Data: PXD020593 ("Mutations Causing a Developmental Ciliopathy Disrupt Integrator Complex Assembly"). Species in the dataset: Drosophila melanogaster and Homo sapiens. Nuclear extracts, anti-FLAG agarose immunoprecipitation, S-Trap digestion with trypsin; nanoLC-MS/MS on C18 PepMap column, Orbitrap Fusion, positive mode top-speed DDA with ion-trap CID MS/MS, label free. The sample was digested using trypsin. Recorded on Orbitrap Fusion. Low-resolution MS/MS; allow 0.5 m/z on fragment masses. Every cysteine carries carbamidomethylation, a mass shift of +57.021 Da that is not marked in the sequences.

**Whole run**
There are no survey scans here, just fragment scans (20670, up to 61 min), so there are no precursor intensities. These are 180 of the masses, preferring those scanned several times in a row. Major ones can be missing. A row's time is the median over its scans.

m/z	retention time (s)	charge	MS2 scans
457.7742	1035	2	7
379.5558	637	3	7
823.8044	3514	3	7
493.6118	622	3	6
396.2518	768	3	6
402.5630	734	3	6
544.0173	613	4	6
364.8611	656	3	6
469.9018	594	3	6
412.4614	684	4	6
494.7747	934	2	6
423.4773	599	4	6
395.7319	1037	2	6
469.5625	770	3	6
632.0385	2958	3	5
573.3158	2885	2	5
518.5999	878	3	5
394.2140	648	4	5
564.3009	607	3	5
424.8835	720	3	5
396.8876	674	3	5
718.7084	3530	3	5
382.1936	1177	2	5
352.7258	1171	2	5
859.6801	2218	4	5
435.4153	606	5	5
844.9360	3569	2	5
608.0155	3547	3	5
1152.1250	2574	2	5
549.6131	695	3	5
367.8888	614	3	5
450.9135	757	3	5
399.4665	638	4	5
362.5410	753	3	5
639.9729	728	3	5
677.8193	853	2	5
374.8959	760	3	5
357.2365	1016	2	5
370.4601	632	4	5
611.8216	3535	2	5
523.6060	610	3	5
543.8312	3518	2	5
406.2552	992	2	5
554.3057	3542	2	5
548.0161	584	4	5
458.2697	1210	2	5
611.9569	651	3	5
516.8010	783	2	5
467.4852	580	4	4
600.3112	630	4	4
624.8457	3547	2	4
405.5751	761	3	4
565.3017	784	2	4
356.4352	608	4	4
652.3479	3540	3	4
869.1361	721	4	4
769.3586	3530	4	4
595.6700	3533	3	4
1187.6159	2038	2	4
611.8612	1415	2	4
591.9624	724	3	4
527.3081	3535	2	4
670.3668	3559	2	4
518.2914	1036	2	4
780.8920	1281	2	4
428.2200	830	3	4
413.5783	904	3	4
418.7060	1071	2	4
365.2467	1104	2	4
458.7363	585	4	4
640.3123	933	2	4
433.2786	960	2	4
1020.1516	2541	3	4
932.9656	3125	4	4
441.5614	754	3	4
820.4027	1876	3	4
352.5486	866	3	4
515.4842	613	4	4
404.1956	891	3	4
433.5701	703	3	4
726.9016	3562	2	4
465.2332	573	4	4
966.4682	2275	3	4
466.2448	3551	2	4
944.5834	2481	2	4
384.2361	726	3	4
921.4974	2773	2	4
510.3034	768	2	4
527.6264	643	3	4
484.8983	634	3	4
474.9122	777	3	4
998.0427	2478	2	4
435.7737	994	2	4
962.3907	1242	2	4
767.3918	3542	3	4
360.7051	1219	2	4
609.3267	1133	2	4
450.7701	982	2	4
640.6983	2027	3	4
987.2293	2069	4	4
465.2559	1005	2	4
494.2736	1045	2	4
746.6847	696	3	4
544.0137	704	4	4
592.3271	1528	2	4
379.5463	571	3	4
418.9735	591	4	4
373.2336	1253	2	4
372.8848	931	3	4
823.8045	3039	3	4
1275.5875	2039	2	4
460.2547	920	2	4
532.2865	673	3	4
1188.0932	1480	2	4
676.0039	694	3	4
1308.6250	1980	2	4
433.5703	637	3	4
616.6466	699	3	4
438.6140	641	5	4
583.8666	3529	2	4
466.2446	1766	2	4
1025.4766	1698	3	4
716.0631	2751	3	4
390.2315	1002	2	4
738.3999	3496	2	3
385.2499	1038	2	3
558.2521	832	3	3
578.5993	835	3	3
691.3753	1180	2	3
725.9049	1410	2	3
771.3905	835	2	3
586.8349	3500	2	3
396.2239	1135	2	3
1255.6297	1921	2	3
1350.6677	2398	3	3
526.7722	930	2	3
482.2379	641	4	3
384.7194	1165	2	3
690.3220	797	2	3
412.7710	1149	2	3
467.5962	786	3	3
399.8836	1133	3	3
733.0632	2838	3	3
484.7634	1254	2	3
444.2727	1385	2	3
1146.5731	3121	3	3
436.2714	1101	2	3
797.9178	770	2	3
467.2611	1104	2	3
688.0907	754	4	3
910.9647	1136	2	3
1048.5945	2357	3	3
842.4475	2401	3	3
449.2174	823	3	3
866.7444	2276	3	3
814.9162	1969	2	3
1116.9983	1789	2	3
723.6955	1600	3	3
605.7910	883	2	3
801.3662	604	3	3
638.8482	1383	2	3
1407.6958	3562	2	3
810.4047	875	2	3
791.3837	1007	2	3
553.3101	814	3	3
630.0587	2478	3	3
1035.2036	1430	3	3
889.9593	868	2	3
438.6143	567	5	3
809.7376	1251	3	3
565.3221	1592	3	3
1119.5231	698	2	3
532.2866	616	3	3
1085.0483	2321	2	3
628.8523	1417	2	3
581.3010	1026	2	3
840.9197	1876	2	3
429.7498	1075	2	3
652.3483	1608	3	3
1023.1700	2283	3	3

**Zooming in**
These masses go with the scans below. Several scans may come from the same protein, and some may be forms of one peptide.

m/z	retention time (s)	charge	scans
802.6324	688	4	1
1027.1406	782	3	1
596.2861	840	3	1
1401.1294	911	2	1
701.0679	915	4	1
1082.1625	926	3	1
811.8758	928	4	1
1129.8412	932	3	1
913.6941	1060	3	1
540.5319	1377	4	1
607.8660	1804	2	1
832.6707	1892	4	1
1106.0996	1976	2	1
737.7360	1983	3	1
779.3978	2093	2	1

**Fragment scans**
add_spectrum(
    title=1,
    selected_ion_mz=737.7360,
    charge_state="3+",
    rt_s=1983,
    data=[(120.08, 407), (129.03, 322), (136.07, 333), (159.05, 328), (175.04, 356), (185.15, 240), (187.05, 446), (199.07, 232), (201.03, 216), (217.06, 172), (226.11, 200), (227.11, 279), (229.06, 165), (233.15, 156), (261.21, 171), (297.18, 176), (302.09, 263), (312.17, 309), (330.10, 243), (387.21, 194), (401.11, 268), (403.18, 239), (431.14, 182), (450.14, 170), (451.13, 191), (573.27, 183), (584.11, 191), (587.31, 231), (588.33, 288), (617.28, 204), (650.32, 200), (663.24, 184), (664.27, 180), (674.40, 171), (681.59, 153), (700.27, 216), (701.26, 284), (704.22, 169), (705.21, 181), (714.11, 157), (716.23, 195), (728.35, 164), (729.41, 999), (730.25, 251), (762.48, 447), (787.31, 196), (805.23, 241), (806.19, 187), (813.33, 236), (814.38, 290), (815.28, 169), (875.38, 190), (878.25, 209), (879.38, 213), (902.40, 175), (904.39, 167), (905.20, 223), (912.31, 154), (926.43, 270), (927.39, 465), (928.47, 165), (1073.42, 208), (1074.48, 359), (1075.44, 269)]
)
Marked peaks: 175.04 y1 +R | 431.14 y4 +GAQ | 617.28 y5 +W | 704.22 y6 +S | 805.23 y7 +T | 403.18 y7^2+ | 904.39 y8 +V | 1074.48 y10 +AV | 650.32 y12^2+ +PQ | 700.27 y13^2+ +V | 227.11 b2 +IL | 588.33 b5 +FVD | 813.33 b7 +QP | 787.31 y7-H2O | 199.07 a2 | 120.08 Imm-F | 159.05 Imm-W | 1075.44 y10 isotope
Match: ILFVDQPVPQAVVTSWGAQR - 99%
Source protein: General transcription factor IIH subunit 4 (mrn, Q9VUR1)

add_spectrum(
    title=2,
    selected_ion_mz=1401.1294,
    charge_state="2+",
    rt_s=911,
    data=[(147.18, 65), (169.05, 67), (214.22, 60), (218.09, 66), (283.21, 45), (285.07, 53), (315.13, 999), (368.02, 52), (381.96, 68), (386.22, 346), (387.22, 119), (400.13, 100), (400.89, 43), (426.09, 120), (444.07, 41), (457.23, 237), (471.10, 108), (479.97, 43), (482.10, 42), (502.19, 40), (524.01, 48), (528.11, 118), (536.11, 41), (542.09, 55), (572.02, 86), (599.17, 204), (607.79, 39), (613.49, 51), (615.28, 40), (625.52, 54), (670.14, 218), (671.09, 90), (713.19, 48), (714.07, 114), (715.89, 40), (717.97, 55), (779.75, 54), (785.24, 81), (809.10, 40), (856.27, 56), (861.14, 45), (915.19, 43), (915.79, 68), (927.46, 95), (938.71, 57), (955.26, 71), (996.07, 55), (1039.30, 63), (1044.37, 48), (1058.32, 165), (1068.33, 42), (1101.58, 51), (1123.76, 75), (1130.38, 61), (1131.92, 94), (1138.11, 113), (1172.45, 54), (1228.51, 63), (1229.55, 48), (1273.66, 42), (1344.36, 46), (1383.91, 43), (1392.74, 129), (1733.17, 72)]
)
Marked peaks: 147.18 y1 +K | 218.09 y2 +A | 315.13 y3 +P | 386.22 y4 +A | 457.23 y5 +A | 528.11 y6 +A | 670.14 y8 +AA | 927.46 y11 +AAD | 1228.51 y14 +GED | 779.75 y17^2+ +SKD | 915.79 y20^2+ +NGT | 1044.37 y23^2+ +AAD | 1130.38 y25^2+ +GD | 214.22 b3 +AAA | 285.07 b4 +A | 400.13 b5 +D | 471.10 b6 +A | 542.09 b7 +A | 714.07 b9 +GD | 368.02 y4-H2O | 381.96 b5-H2O | 524.01 b7-H2O | 1068.33 b13-NH3 | 599.17 b8 or y7 | 785.24 b10 or y9 | 387.22 y4 isotope | 671.09 y8 isotope | 1229.55 y14 isotope
Match: AAAADAAGDAADNGTSKDGEDAADAAAAAPAK - 99%
Source protein: Bacchus (Bacc, Q9VQF7)

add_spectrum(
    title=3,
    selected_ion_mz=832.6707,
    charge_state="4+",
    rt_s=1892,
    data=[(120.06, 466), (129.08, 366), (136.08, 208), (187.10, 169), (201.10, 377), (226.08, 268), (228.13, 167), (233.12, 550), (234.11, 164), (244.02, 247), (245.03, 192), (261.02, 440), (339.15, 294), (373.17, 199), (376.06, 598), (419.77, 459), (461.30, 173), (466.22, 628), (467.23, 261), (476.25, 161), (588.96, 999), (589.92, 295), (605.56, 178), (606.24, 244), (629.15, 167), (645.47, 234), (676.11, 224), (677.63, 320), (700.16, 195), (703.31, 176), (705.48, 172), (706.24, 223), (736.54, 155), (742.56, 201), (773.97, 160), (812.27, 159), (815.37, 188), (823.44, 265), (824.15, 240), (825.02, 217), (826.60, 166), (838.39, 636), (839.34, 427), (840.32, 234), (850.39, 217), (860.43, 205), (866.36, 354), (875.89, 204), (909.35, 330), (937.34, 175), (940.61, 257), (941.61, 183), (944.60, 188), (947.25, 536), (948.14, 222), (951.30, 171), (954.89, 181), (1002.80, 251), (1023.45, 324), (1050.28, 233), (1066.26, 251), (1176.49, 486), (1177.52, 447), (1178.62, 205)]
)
Marked peaks: 466.22 y4 | 838.39 y7 +PFK | 419.77 y7^2+ | 476.25 y8^2+ +L | 1176.49 y11 +PGA | 588.96 y11^2+ | 645.47 y12^2+ +L | 875.89 y16^2+ | 676.11 y18^3+ +FK | 823.44 y22^3+ | 866.36 y23^3+ +Q | 909.35 y24^3+ +E | 947.25 y25^3+ +N | 1023.45 y27^3+ +DL | 1066.26 y28^3+ +E | 261.02 b2 +ME | 376.06 b3 +D | 937.34 b16-H2O^2+ | 233.12 a2 | 120.06 Imm-F | 467.23 y4 isotope | 839.34 y7 isotope | 1177.52 y11 isotope
Match: MEDLNEQEIEAFKADQFLPGALPFKPPPR - 99%
Source protein: Nucleoporin NUP42 (Dmel\CG18787, Q9I7N2)

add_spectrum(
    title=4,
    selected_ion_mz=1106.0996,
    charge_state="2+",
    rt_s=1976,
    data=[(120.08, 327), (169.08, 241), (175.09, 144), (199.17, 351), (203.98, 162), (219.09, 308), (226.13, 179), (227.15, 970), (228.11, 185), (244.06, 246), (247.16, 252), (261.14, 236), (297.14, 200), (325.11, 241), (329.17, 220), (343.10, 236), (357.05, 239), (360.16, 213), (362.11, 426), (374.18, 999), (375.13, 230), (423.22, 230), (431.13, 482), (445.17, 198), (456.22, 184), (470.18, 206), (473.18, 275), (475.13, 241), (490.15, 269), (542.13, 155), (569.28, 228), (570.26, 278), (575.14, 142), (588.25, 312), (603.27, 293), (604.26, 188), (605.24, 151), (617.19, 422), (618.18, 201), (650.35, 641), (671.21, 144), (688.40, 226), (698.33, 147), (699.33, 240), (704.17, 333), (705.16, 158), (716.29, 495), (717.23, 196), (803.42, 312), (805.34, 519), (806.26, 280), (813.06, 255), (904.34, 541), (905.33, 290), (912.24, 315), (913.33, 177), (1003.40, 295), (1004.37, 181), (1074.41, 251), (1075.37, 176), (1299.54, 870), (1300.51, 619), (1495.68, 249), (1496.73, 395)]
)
The same neutral mass as scan 1, at another charge and at about the same time. Recurring here: that scan's y1, y4, y5, y6, y7, y8, y10 and y12^2+.
Marked peaks: 175.09 y1 +R | 431.13 y4 +GAQ | 617.19 y5 +W | 704.17 y6 +S | 805.34 y7 +T | 904.34 y8 +V | 1003.40 y9 +V | 1074.41 y10 +A | 1299.54 y12 +PQ | 650.35 y12^2+ | 1495.68 y14 +PV | 227.15 b2 +IL | 473.18 b4 +FV | 588.25 b5 +D | 716.29 b6 +Q | 912.24 b8 +PV | 357.05 y3-NH3 | 456.22 b4-NH3 | 570.26 b5-H2O | 698.33 b6-H2O | 699.33 b6-NH3 | 199.17 a2 | 445.17 a4 | 374.18 b3 or y3 | 120.08 Imm-F | 618.18 y5 isotope | 705.16 y6 isotope | 717.23 b6 isotope | 806.26 y7 isotope | 905.33 y8 isotope | 913.33 b8 isotope | 1004.37 y9 isotope | 1075.37 y10 isotope | 1300.51 y12 isotope
Match: ILFVDQPVPQAVVTSWGAQR - 98%
Source protein: General transcription factor IIH subunit 4 (mrn, Q9VUR1)

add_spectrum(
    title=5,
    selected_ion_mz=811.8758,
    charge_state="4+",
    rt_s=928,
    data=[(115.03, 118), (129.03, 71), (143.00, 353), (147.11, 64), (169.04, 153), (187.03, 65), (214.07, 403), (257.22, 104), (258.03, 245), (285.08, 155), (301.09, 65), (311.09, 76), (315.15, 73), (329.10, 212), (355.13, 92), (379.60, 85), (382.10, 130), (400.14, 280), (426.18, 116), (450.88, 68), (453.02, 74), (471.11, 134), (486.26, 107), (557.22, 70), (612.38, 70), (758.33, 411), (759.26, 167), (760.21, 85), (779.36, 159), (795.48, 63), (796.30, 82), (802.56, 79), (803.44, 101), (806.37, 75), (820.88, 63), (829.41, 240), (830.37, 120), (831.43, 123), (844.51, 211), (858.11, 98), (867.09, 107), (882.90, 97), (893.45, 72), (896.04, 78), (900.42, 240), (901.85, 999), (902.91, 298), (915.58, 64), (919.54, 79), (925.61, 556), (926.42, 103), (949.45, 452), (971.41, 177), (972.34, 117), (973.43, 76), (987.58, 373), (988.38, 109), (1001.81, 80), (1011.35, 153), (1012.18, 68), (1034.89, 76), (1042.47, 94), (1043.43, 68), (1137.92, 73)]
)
Relative to scan 2, the neutral mass is about 443.23 Da heavier. Shared peaks include scan 2's b3, b4, b5, b6 and y1. Moved by the same mass, divided by the ion's charge: scan 2's y3 to 758.33 (y7 here), y4 to 829.41 (y8 here), y5 to 900.42 (y9 here), y17^2+ to 1001.81 (y21^2+ here).
Marked peaks: 147.11 y1 +K | 758.33 y7 | 379.60 y7^2+ | 829.41 y8 +A | 900.42 y9 +A | 450.88 y9^2+ | 1042.47 y11 +AA | 557.22 y12^2+ +A | 1001.81 y21^2+ | 844.51 y27^3+ | 882.90 y28^3+ +D | 901.85 y29^3+ +G | 925.61 y30^3+ +A | 987.58 y32^3+ +DA | 1011.35 y33^3+ +A | 1034.89 y34^3+ +A | 143.00 b2 +AA | 214.07 b3 +A | 285.08 b4 +A | 400.14 b5 +D | 471.11 b6 +A | 129.03 y1-H2O | 315.15 y3-H2O | 382.10 b5-H2O | 115.03 a2 | 486.26 y10^2+ or b12^2+ | 971.41 y10 or b12 | 759.26 y7 isotope | 830.37 y8 isotope | 1043.43 y11 isotope
Match: AAAADAAGDAADNGTSKDGEDAADAAAAAPAKESVK - 99%
Source protein: Bacchus (Bacc, Q9VQF7)

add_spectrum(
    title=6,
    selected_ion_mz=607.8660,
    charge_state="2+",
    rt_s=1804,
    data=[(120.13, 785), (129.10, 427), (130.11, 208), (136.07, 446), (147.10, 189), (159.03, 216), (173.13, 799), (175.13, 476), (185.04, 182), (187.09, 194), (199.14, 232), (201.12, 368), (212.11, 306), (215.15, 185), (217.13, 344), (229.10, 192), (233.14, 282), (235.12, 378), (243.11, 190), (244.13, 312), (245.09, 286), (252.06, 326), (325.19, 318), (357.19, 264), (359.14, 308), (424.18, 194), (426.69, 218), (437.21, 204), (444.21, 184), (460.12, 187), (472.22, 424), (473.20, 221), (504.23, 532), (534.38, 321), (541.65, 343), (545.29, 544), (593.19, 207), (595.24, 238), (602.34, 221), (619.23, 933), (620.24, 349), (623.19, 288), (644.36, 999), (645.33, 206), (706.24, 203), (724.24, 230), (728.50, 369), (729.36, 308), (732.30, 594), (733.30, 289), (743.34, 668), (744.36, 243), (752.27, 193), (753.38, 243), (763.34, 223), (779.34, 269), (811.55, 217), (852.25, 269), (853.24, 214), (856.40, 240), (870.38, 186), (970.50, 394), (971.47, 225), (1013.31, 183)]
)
Marked peaks: 175.13 y1 +R | 545.29 y5 | 644.36 y6 +V | 743.34 y7 +V | 856.40 y8 +L | 970.50 y9 +N | 534.38 y10^2+ +P | 245.09 b2 +FP | 359.14 b3 +N | 472.22 b4 +L | 217.13 a2 | 444.21 a4 | 645.33 y6 isotope | 744.36 y7 isotope | 971.47 y9 isotope
Match: FPNLVVGVLTR - 99%
Source protein: General transcription factor IIH subunit 4 (mrn, Q9VUR1)

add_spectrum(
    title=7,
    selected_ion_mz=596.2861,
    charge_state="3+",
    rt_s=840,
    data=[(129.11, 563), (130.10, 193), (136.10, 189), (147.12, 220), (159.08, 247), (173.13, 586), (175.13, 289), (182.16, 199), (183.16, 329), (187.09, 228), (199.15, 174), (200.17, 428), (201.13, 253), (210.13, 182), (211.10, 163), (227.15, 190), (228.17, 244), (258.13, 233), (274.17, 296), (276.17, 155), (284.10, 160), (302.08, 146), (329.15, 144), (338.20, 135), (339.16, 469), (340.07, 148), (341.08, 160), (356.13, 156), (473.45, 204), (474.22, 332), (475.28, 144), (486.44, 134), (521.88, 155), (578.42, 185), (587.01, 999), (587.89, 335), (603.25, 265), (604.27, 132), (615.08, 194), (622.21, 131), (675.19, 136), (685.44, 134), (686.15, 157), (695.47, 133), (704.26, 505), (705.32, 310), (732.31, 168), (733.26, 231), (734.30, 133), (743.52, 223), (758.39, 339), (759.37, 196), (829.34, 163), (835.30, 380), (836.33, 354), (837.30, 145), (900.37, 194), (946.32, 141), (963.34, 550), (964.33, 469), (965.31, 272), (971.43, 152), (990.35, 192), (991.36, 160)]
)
Relative to scan 5, this peptide measures about 1457.64 Da lighter. Recurring here: scan 5's y1, y7, y8 and y9.
Marked peaks: 147.12 y1 +K | 758.39 y7 | 829.34 y8 +A | 900.37 y9 +A | 971.43 y10 +A | 486.44 y10^2+ | 521.88 y11^2+ +A | 615.08 y13^2+ +DA | 686.15 y15^2+ +AA | 743.52 y16^2+ +D | 173.13 b2 +DG | 302.08 b3 +E | 129.11 y1-H2O | 228.17 y2-H2O | 284.10 b3-H2O | 274.17 a3 | 759.37 y7 isotope
Match: DGEDAADAAAAAPAKESVK - 99%
Source protein: Bacchus (Bacc, Q9VQF7)

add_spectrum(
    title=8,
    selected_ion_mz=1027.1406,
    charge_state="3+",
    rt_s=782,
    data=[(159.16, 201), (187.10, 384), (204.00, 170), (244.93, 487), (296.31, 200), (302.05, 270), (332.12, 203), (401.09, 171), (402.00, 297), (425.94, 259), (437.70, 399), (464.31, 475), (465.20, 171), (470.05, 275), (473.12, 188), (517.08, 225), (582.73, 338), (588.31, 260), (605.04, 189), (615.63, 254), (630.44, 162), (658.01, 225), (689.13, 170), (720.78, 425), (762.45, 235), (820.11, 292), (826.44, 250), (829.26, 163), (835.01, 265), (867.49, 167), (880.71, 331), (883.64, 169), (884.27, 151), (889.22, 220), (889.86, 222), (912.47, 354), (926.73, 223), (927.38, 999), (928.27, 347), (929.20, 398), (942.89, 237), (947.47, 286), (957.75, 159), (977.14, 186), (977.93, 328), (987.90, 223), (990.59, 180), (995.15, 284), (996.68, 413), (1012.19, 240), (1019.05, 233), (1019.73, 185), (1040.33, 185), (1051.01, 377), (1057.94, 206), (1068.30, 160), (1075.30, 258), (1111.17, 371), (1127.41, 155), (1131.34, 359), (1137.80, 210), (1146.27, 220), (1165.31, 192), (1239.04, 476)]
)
Marked peaks: 927.38 y10 | 464.31 y10^2+ | 1040.33 y11 +I | 1127.41 y12 +S | 889.22 y17^2+ | 996.68 y19^2+ +SQ | 1146.27 y22^2+ +ANN | 187.10 b2 +SV | 302.05 b3 +D | 605.04 b6 +ESS | 977.14 b18^2+ | 159.16 a2 | 928.27 y10 isotope
Match: SVDESSPSANNSQQQQQHSIPGSAAGSPQR - 90%
Source protein: Neurabin-1 (Spn, M9NFI9)

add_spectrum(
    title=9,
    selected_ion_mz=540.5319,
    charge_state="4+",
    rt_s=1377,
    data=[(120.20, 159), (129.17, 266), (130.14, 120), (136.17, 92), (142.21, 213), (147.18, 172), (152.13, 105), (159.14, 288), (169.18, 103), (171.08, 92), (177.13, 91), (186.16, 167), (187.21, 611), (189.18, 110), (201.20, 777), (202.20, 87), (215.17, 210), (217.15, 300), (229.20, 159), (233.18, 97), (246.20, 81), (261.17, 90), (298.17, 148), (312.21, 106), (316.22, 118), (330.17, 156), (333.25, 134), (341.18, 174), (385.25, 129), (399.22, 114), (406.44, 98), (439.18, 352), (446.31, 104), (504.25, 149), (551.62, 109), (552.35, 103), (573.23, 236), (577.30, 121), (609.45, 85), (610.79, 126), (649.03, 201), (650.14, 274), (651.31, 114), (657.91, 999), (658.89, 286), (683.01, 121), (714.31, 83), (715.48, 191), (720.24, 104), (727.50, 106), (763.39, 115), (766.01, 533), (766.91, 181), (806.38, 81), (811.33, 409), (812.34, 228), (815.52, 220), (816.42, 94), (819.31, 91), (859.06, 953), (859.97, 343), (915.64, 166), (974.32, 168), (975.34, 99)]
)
Marked peaks: 147.18 y1 +K | 246.20 y2 +V | 333.25 y3 +S | 446.31 y4 +L | 577.30 y5 +M | 714.31 y6 +H | 811.33 y7 +P | 974.32 y8 +Y | 551.62 y9^2+ +K | 609.45 y10^2+ +D | 657.91 y11^2+ +P | 439.18 y11^3+ | 715.48 y12^2+ +D | 766.01 y13^2+ +T | 815.52 y14^2+ +V | 859.06 y15^2+ +S | 915.64 y16^2+ +I | 215.17 b2 +LT | 330.17 b3 +D | 129.17 y1-H2O | 312.21 b3-H2O | 187.21 a2 | 136.17 Imm-Y | 812.34 y7 isotope | 975.34 y8 isotope
Match: LTDISVTDPDKYPHMLSVK - 99%
Source protein: U6 snRNA-associated Sm-like protein LSm2 (Dmel\CG10418, Q9VTW6)

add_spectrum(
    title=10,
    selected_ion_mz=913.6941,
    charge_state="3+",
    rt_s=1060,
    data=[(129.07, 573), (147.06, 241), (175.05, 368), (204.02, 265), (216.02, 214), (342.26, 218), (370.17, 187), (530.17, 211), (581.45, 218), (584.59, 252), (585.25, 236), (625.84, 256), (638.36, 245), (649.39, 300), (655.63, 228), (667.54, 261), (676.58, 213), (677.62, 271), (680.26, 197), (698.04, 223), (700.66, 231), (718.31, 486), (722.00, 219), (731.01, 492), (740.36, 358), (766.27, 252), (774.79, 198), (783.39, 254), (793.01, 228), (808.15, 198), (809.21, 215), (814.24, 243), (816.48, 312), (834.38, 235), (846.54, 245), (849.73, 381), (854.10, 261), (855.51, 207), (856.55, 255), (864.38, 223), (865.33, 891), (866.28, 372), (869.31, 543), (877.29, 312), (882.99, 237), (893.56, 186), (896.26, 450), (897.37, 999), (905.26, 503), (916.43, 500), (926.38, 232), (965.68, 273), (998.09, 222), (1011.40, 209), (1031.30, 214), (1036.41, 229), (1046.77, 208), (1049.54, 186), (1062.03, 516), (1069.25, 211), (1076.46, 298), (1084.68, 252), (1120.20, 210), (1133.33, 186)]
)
Marked peaks: nothing assigned
Match: not identified

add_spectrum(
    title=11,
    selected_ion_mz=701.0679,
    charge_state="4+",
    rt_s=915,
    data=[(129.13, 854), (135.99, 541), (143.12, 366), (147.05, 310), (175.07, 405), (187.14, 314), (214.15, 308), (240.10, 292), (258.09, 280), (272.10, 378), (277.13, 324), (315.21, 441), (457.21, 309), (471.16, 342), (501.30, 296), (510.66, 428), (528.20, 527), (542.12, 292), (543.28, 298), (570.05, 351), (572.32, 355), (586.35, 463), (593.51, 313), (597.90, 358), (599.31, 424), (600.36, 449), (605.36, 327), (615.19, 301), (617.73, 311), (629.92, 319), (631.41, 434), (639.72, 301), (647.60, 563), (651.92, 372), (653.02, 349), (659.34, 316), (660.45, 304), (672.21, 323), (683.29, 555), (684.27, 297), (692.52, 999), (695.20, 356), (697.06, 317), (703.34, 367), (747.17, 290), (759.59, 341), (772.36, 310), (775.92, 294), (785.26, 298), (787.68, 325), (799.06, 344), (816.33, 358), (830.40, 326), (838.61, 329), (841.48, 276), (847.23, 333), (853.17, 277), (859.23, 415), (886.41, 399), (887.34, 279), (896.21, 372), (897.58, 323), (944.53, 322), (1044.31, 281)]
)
Same neutral mass as scan 2, in a different charge state and at about the same time. Shared peaks include that scan's b3, b6, b7, y1, y3, y5, y6 and y23^2+.
Marked peaks: 147.05 y1 +K | 315.21 y3 +PA | 457.21 y5 +AA | 528.20 y6 +A | 830.40 y18^2+ | 859.23 y19^2+ +G | 1044.31 y23^2+ | 143.12 b2 +AA | 214.15 b3 +A | 471.16 b6 +ADA | 542.12 b7 +A | 785.26 b10 +GDA | 543.28 b13^2+ +ADN | 787.68 b18^2+ | 816.33 b19^2+ +G | 129.13 y1-H2O | 599.31 y7 or b8
Match: AAAADAAGDAADNGTSKDGEDAADAAAAAPAK - 99%
Source protein: Bacchus (Bacc, Q9VQF7)

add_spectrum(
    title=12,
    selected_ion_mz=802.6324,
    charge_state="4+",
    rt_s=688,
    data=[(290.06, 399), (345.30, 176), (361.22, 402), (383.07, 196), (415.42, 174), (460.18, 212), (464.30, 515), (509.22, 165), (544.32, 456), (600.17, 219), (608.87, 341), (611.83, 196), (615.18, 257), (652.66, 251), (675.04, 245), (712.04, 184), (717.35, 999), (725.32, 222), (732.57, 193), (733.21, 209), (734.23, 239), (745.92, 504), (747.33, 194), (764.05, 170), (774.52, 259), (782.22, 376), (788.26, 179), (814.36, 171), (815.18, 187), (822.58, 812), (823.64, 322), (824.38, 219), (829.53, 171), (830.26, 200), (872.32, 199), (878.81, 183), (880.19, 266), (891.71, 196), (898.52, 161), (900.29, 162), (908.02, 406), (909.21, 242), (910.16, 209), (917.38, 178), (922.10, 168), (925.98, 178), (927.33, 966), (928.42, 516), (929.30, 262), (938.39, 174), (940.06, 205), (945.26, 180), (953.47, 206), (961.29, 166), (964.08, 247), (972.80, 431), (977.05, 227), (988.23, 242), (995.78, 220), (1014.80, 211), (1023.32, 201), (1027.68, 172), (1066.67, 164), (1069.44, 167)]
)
Compared with scan 8, the neutral mass is about 128.10 Da heavier. Recurring here: scan 8's y10 and y10^2+. Shifted by that mass: that scan's b6 to 733.21 (b7 here).
Marked peaks: 544.32 y5 | 615.18 y6 +A | 927.33 y10 | 464.30 y10^2+ | 733.21 b7 | 917.38 b9 +PS | 988.23 b10 +A | 608.87 b12^2+ +NN | 972.80 b18^2+ | 383.07 y3-NH3 | 830.26 y9 or b8 | 908.02 b27^3+ or b17^2+ | 928.42 y10 isotope
Match: KSVDESSPSANNSQQQQQHSIPGSAAGSPQR - 90%
Source protein: Neurabin-1 (Spn, M9NFI9)

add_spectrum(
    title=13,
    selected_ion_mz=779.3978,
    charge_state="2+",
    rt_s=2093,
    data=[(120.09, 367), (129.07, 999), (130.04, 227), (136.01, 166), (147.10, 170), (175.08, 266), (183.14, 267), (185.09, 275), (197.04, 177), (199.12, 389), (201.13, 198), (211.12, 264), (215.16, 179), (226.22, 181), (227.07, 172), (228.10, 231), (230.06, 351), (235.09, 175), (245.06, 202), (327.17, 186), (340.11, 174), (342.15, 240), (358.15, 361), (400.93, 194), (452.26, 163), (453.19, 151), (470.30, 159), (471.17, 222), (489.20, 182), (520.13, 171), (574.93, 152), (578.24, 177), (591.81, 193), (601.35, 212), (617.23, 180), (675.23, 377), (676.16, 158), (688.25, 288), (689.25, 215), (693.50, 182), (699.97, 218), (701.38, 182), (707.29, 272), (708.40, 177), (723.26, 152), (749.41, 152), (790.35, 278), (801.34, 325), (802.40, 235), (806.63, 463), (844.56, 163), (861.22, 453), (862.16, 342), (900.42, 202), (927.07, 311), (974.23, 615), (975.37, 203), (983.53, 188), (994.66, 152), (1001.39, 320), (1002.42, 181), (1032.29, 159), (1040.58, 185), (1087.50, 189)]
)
Marked peaks: 175.08 y1 +R | 489.20 y4 +ANE | 675.23 y5 +W | 790.35 y6 +D | 861.22 y7 +A | 974.23 y8 +L | 1087.50 y9 +L | 227.07 b2 +LL | 342.15 b3 +D | 471.17 b4 +E | 199.12 a2 | 676.16 y5 isotope | 975.37 y8 isotope
Match: LLDELLADWANER - 99%
Source protein: Cap-specific mRNA (nucleoside-2'-O-)-methyltransferase 1 (Cmtr1, Q9W4N2)

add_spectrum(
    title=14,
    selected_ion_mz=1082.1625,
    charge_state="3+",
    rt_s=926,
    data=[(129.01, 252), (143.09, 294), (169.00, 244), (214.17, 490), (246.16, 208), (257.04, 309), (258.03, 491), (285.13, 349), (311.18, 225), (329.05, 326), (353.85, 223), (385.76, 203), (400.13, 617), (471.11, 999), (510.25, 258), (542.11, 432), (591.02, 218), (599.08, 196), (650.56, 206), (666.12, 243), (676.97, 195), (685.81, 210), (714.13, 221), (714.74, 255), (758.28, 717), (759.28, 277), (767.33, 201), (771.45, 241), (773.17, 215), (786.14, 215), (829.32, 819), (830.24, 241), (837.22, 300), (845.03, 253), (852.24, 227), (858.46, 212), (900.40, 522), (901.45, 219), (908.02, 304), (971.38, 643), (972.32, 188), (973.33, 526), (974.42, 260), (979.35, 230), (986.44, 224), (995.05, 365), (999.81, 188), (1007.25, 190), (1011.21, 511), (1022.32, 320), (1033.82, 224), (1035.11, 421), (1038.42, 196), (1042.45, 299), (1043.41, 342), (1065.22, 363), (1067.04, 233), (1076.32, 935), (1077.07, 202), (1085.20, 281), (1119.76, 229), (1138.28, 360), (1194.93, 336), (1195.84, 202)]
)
The same neutral mass as scan 5, at another charge and at about the same time. The peaks in common include that scan's b4, b5, b6, y7, y8, y9, y11 and y33^3+.
Marked peaks: 246.16 y2 +VK | 758.28 y7 | 829.32 y8 +A | 900.40 y9 +A | 1042.45 y11 +AA | 685.81 y15^2+ | 1194.93 y25^2+ | 1011.21 y33^3+ | 285.13 b4 | 400.13 b5 +D | 471.11 b6 +A | 542.11 b7 +A | 599.08 b8 +G | 714.13 b9 +D | 1085.20 b13 | 973.33 b22^2+ | 129.01 y1-H2O | 999.81 b23-H2O^2+ | 143.09 b2 or b4^2+ | 971.38 y10 or b12 | 1076.32 parent-H2O^3+ | 759.28 y7 isotope | 830.24 y8 isotope | 901.45 y9 isotope
Match: AAAADAAGDAADNGTSKDGEDAADAAAAAPAKESVK - 99%
Source protein: Bacchus (Bacc, Q9VQF7)

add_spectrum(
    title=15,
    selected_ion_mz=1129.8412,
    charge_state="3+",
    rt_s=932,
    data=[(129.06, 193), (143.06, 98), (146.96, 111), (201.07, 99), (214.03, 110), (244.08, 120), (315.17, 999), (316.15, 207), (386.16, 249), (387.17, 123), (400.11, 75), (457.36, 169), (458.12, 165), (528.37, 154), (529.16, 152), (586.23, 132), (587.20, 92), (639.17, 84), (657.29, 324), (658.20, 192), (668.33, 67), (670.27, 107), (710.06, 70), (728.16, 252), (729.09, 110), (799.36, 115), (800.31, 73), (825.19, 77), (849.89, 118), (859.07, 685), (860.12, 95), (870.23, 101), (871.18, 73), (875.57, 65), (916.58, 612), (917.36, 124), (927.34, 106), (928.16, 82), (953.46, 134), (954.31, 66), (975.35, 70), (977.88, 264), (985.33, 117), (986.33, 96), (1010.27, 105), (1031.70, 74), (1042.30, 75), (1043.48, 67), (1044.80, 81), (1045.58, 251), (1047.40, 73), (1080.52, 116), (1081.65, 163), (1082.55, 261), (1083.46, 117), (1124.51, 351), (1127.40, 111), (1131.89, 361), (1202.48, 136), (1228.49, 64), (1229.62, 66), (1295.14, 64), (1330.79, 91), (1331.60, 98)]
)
Relative to scan 2, the neutral mass is about 586.26 Da heavier. Recurring here: that scan's y3, y4, y5, y6, y8, y11, y14 and y23^2+.
Marked peaks: 146.96 y1 +K | 315.17 y3 +PA | 386.16 y4 +A | 457.36 y5 +A | 528.37 y6 +A | 670.27 y8 +AA | 927.34 y11 +AAD | 1228.49 y14 +GED | 859.07 y19^2+ | 916.58 y20^2+ +N(deam) | 1044.80 y23^2+ +AAD | 1202.48 y27^2+ | 1295.14 y29^2+ +AD | 1330.79 y30^2+ +A | 1082.55 y36^3+ | 143.06 b2 +AA | 214.03 b3 +A | 586.23 b6 +EDK | 657.29 b7 +A | 799.36 b9 +AA | 400.11 b9^2+ | 985.33 b11 +AD | 1127.40 b13 +AA | 1080.52 b24^2+ | 129.06 y1-H2O | 201.07 y2-NH3 | 849.89 y19-H2O^2+ | 977.88 b33^3+ or y33^3+ | 800.31 b9 isotope
Match: AAAEDKAAAADAAGDAADN(deam)GTSKDGEDAADAAAAAPAK - 90%
Source protein: Bacchus (Bacc, Q9VQF7)

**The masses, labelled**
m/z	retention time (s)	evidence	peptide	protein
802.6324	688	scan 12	KSVDESSPSANNSQQQQQHSIPGSAAGSPQR	Spn
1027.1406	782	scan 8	SVDESSPSANNSQQQQQHSIPGSAAGSPQR	Spn
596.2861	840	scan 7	DGEDAADAAAAAPAKESVK	Bacc
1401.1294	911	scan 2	AAAADAAGDAADNGTSKDGEDAADAAAAAPAK	Bacc
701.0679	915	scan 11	AAAADAAGDAADNGTSKDGEDAADAAAAAPAK	Bacc
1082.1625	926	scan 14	AAAADAAGDAADNGTSKDGEDAADAAAAAPAKESVK	Bacc
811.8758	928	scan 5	AAAADAAGDAADNGTSKDGEDAADAAAAAPAKESVK	Bacc
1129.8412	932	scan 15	AAAEDKAAAADAAGDAADN(deam)GTSKDGEDAADAAAAAPAK	Bacc
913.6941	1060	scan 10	unassigned	-
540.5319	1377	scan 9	LTDISVTDPDKYPHMLSVK	U6 snRNA-associated Sm-like protein LSm2 (Q9VTW6)
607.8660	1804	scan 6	FPNLVVGVLTR	mrn
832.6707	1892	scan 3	MEDLNEQEIEAFKADQFLPGALPFKPPPR	Nucleoporin NUP42 (Q9I7N2)
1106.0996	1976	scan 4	ILFVDQPVPQAVVTSWGAQR	mrn
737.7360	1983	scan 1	ILFVDQPVPQAVVTSWGAQR	mrn
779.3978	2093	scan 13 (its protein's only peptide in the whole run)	LLDELLADWANER	Cmtr1 (rests on one peptide)

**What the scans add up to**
- Scans 1, 4 and 6: 2 peptides of General transcription factor IIH subunit 4 (mrn, Q9VUR1). These scans cover residues 78-97 and 368-378 of its 499 residues.
- Scans 2, 5, 7, 11, 14 and 15: 4 peptides of Bacchus (Bacc, Q9VQF7). These scans cover residues 34-75 of its 152 residues.
- Scans 8 and 12: 2 peptides of Neurabin-1 (Spn, M9NFI9). These scans cover residues 503-533 of its 2148 residues.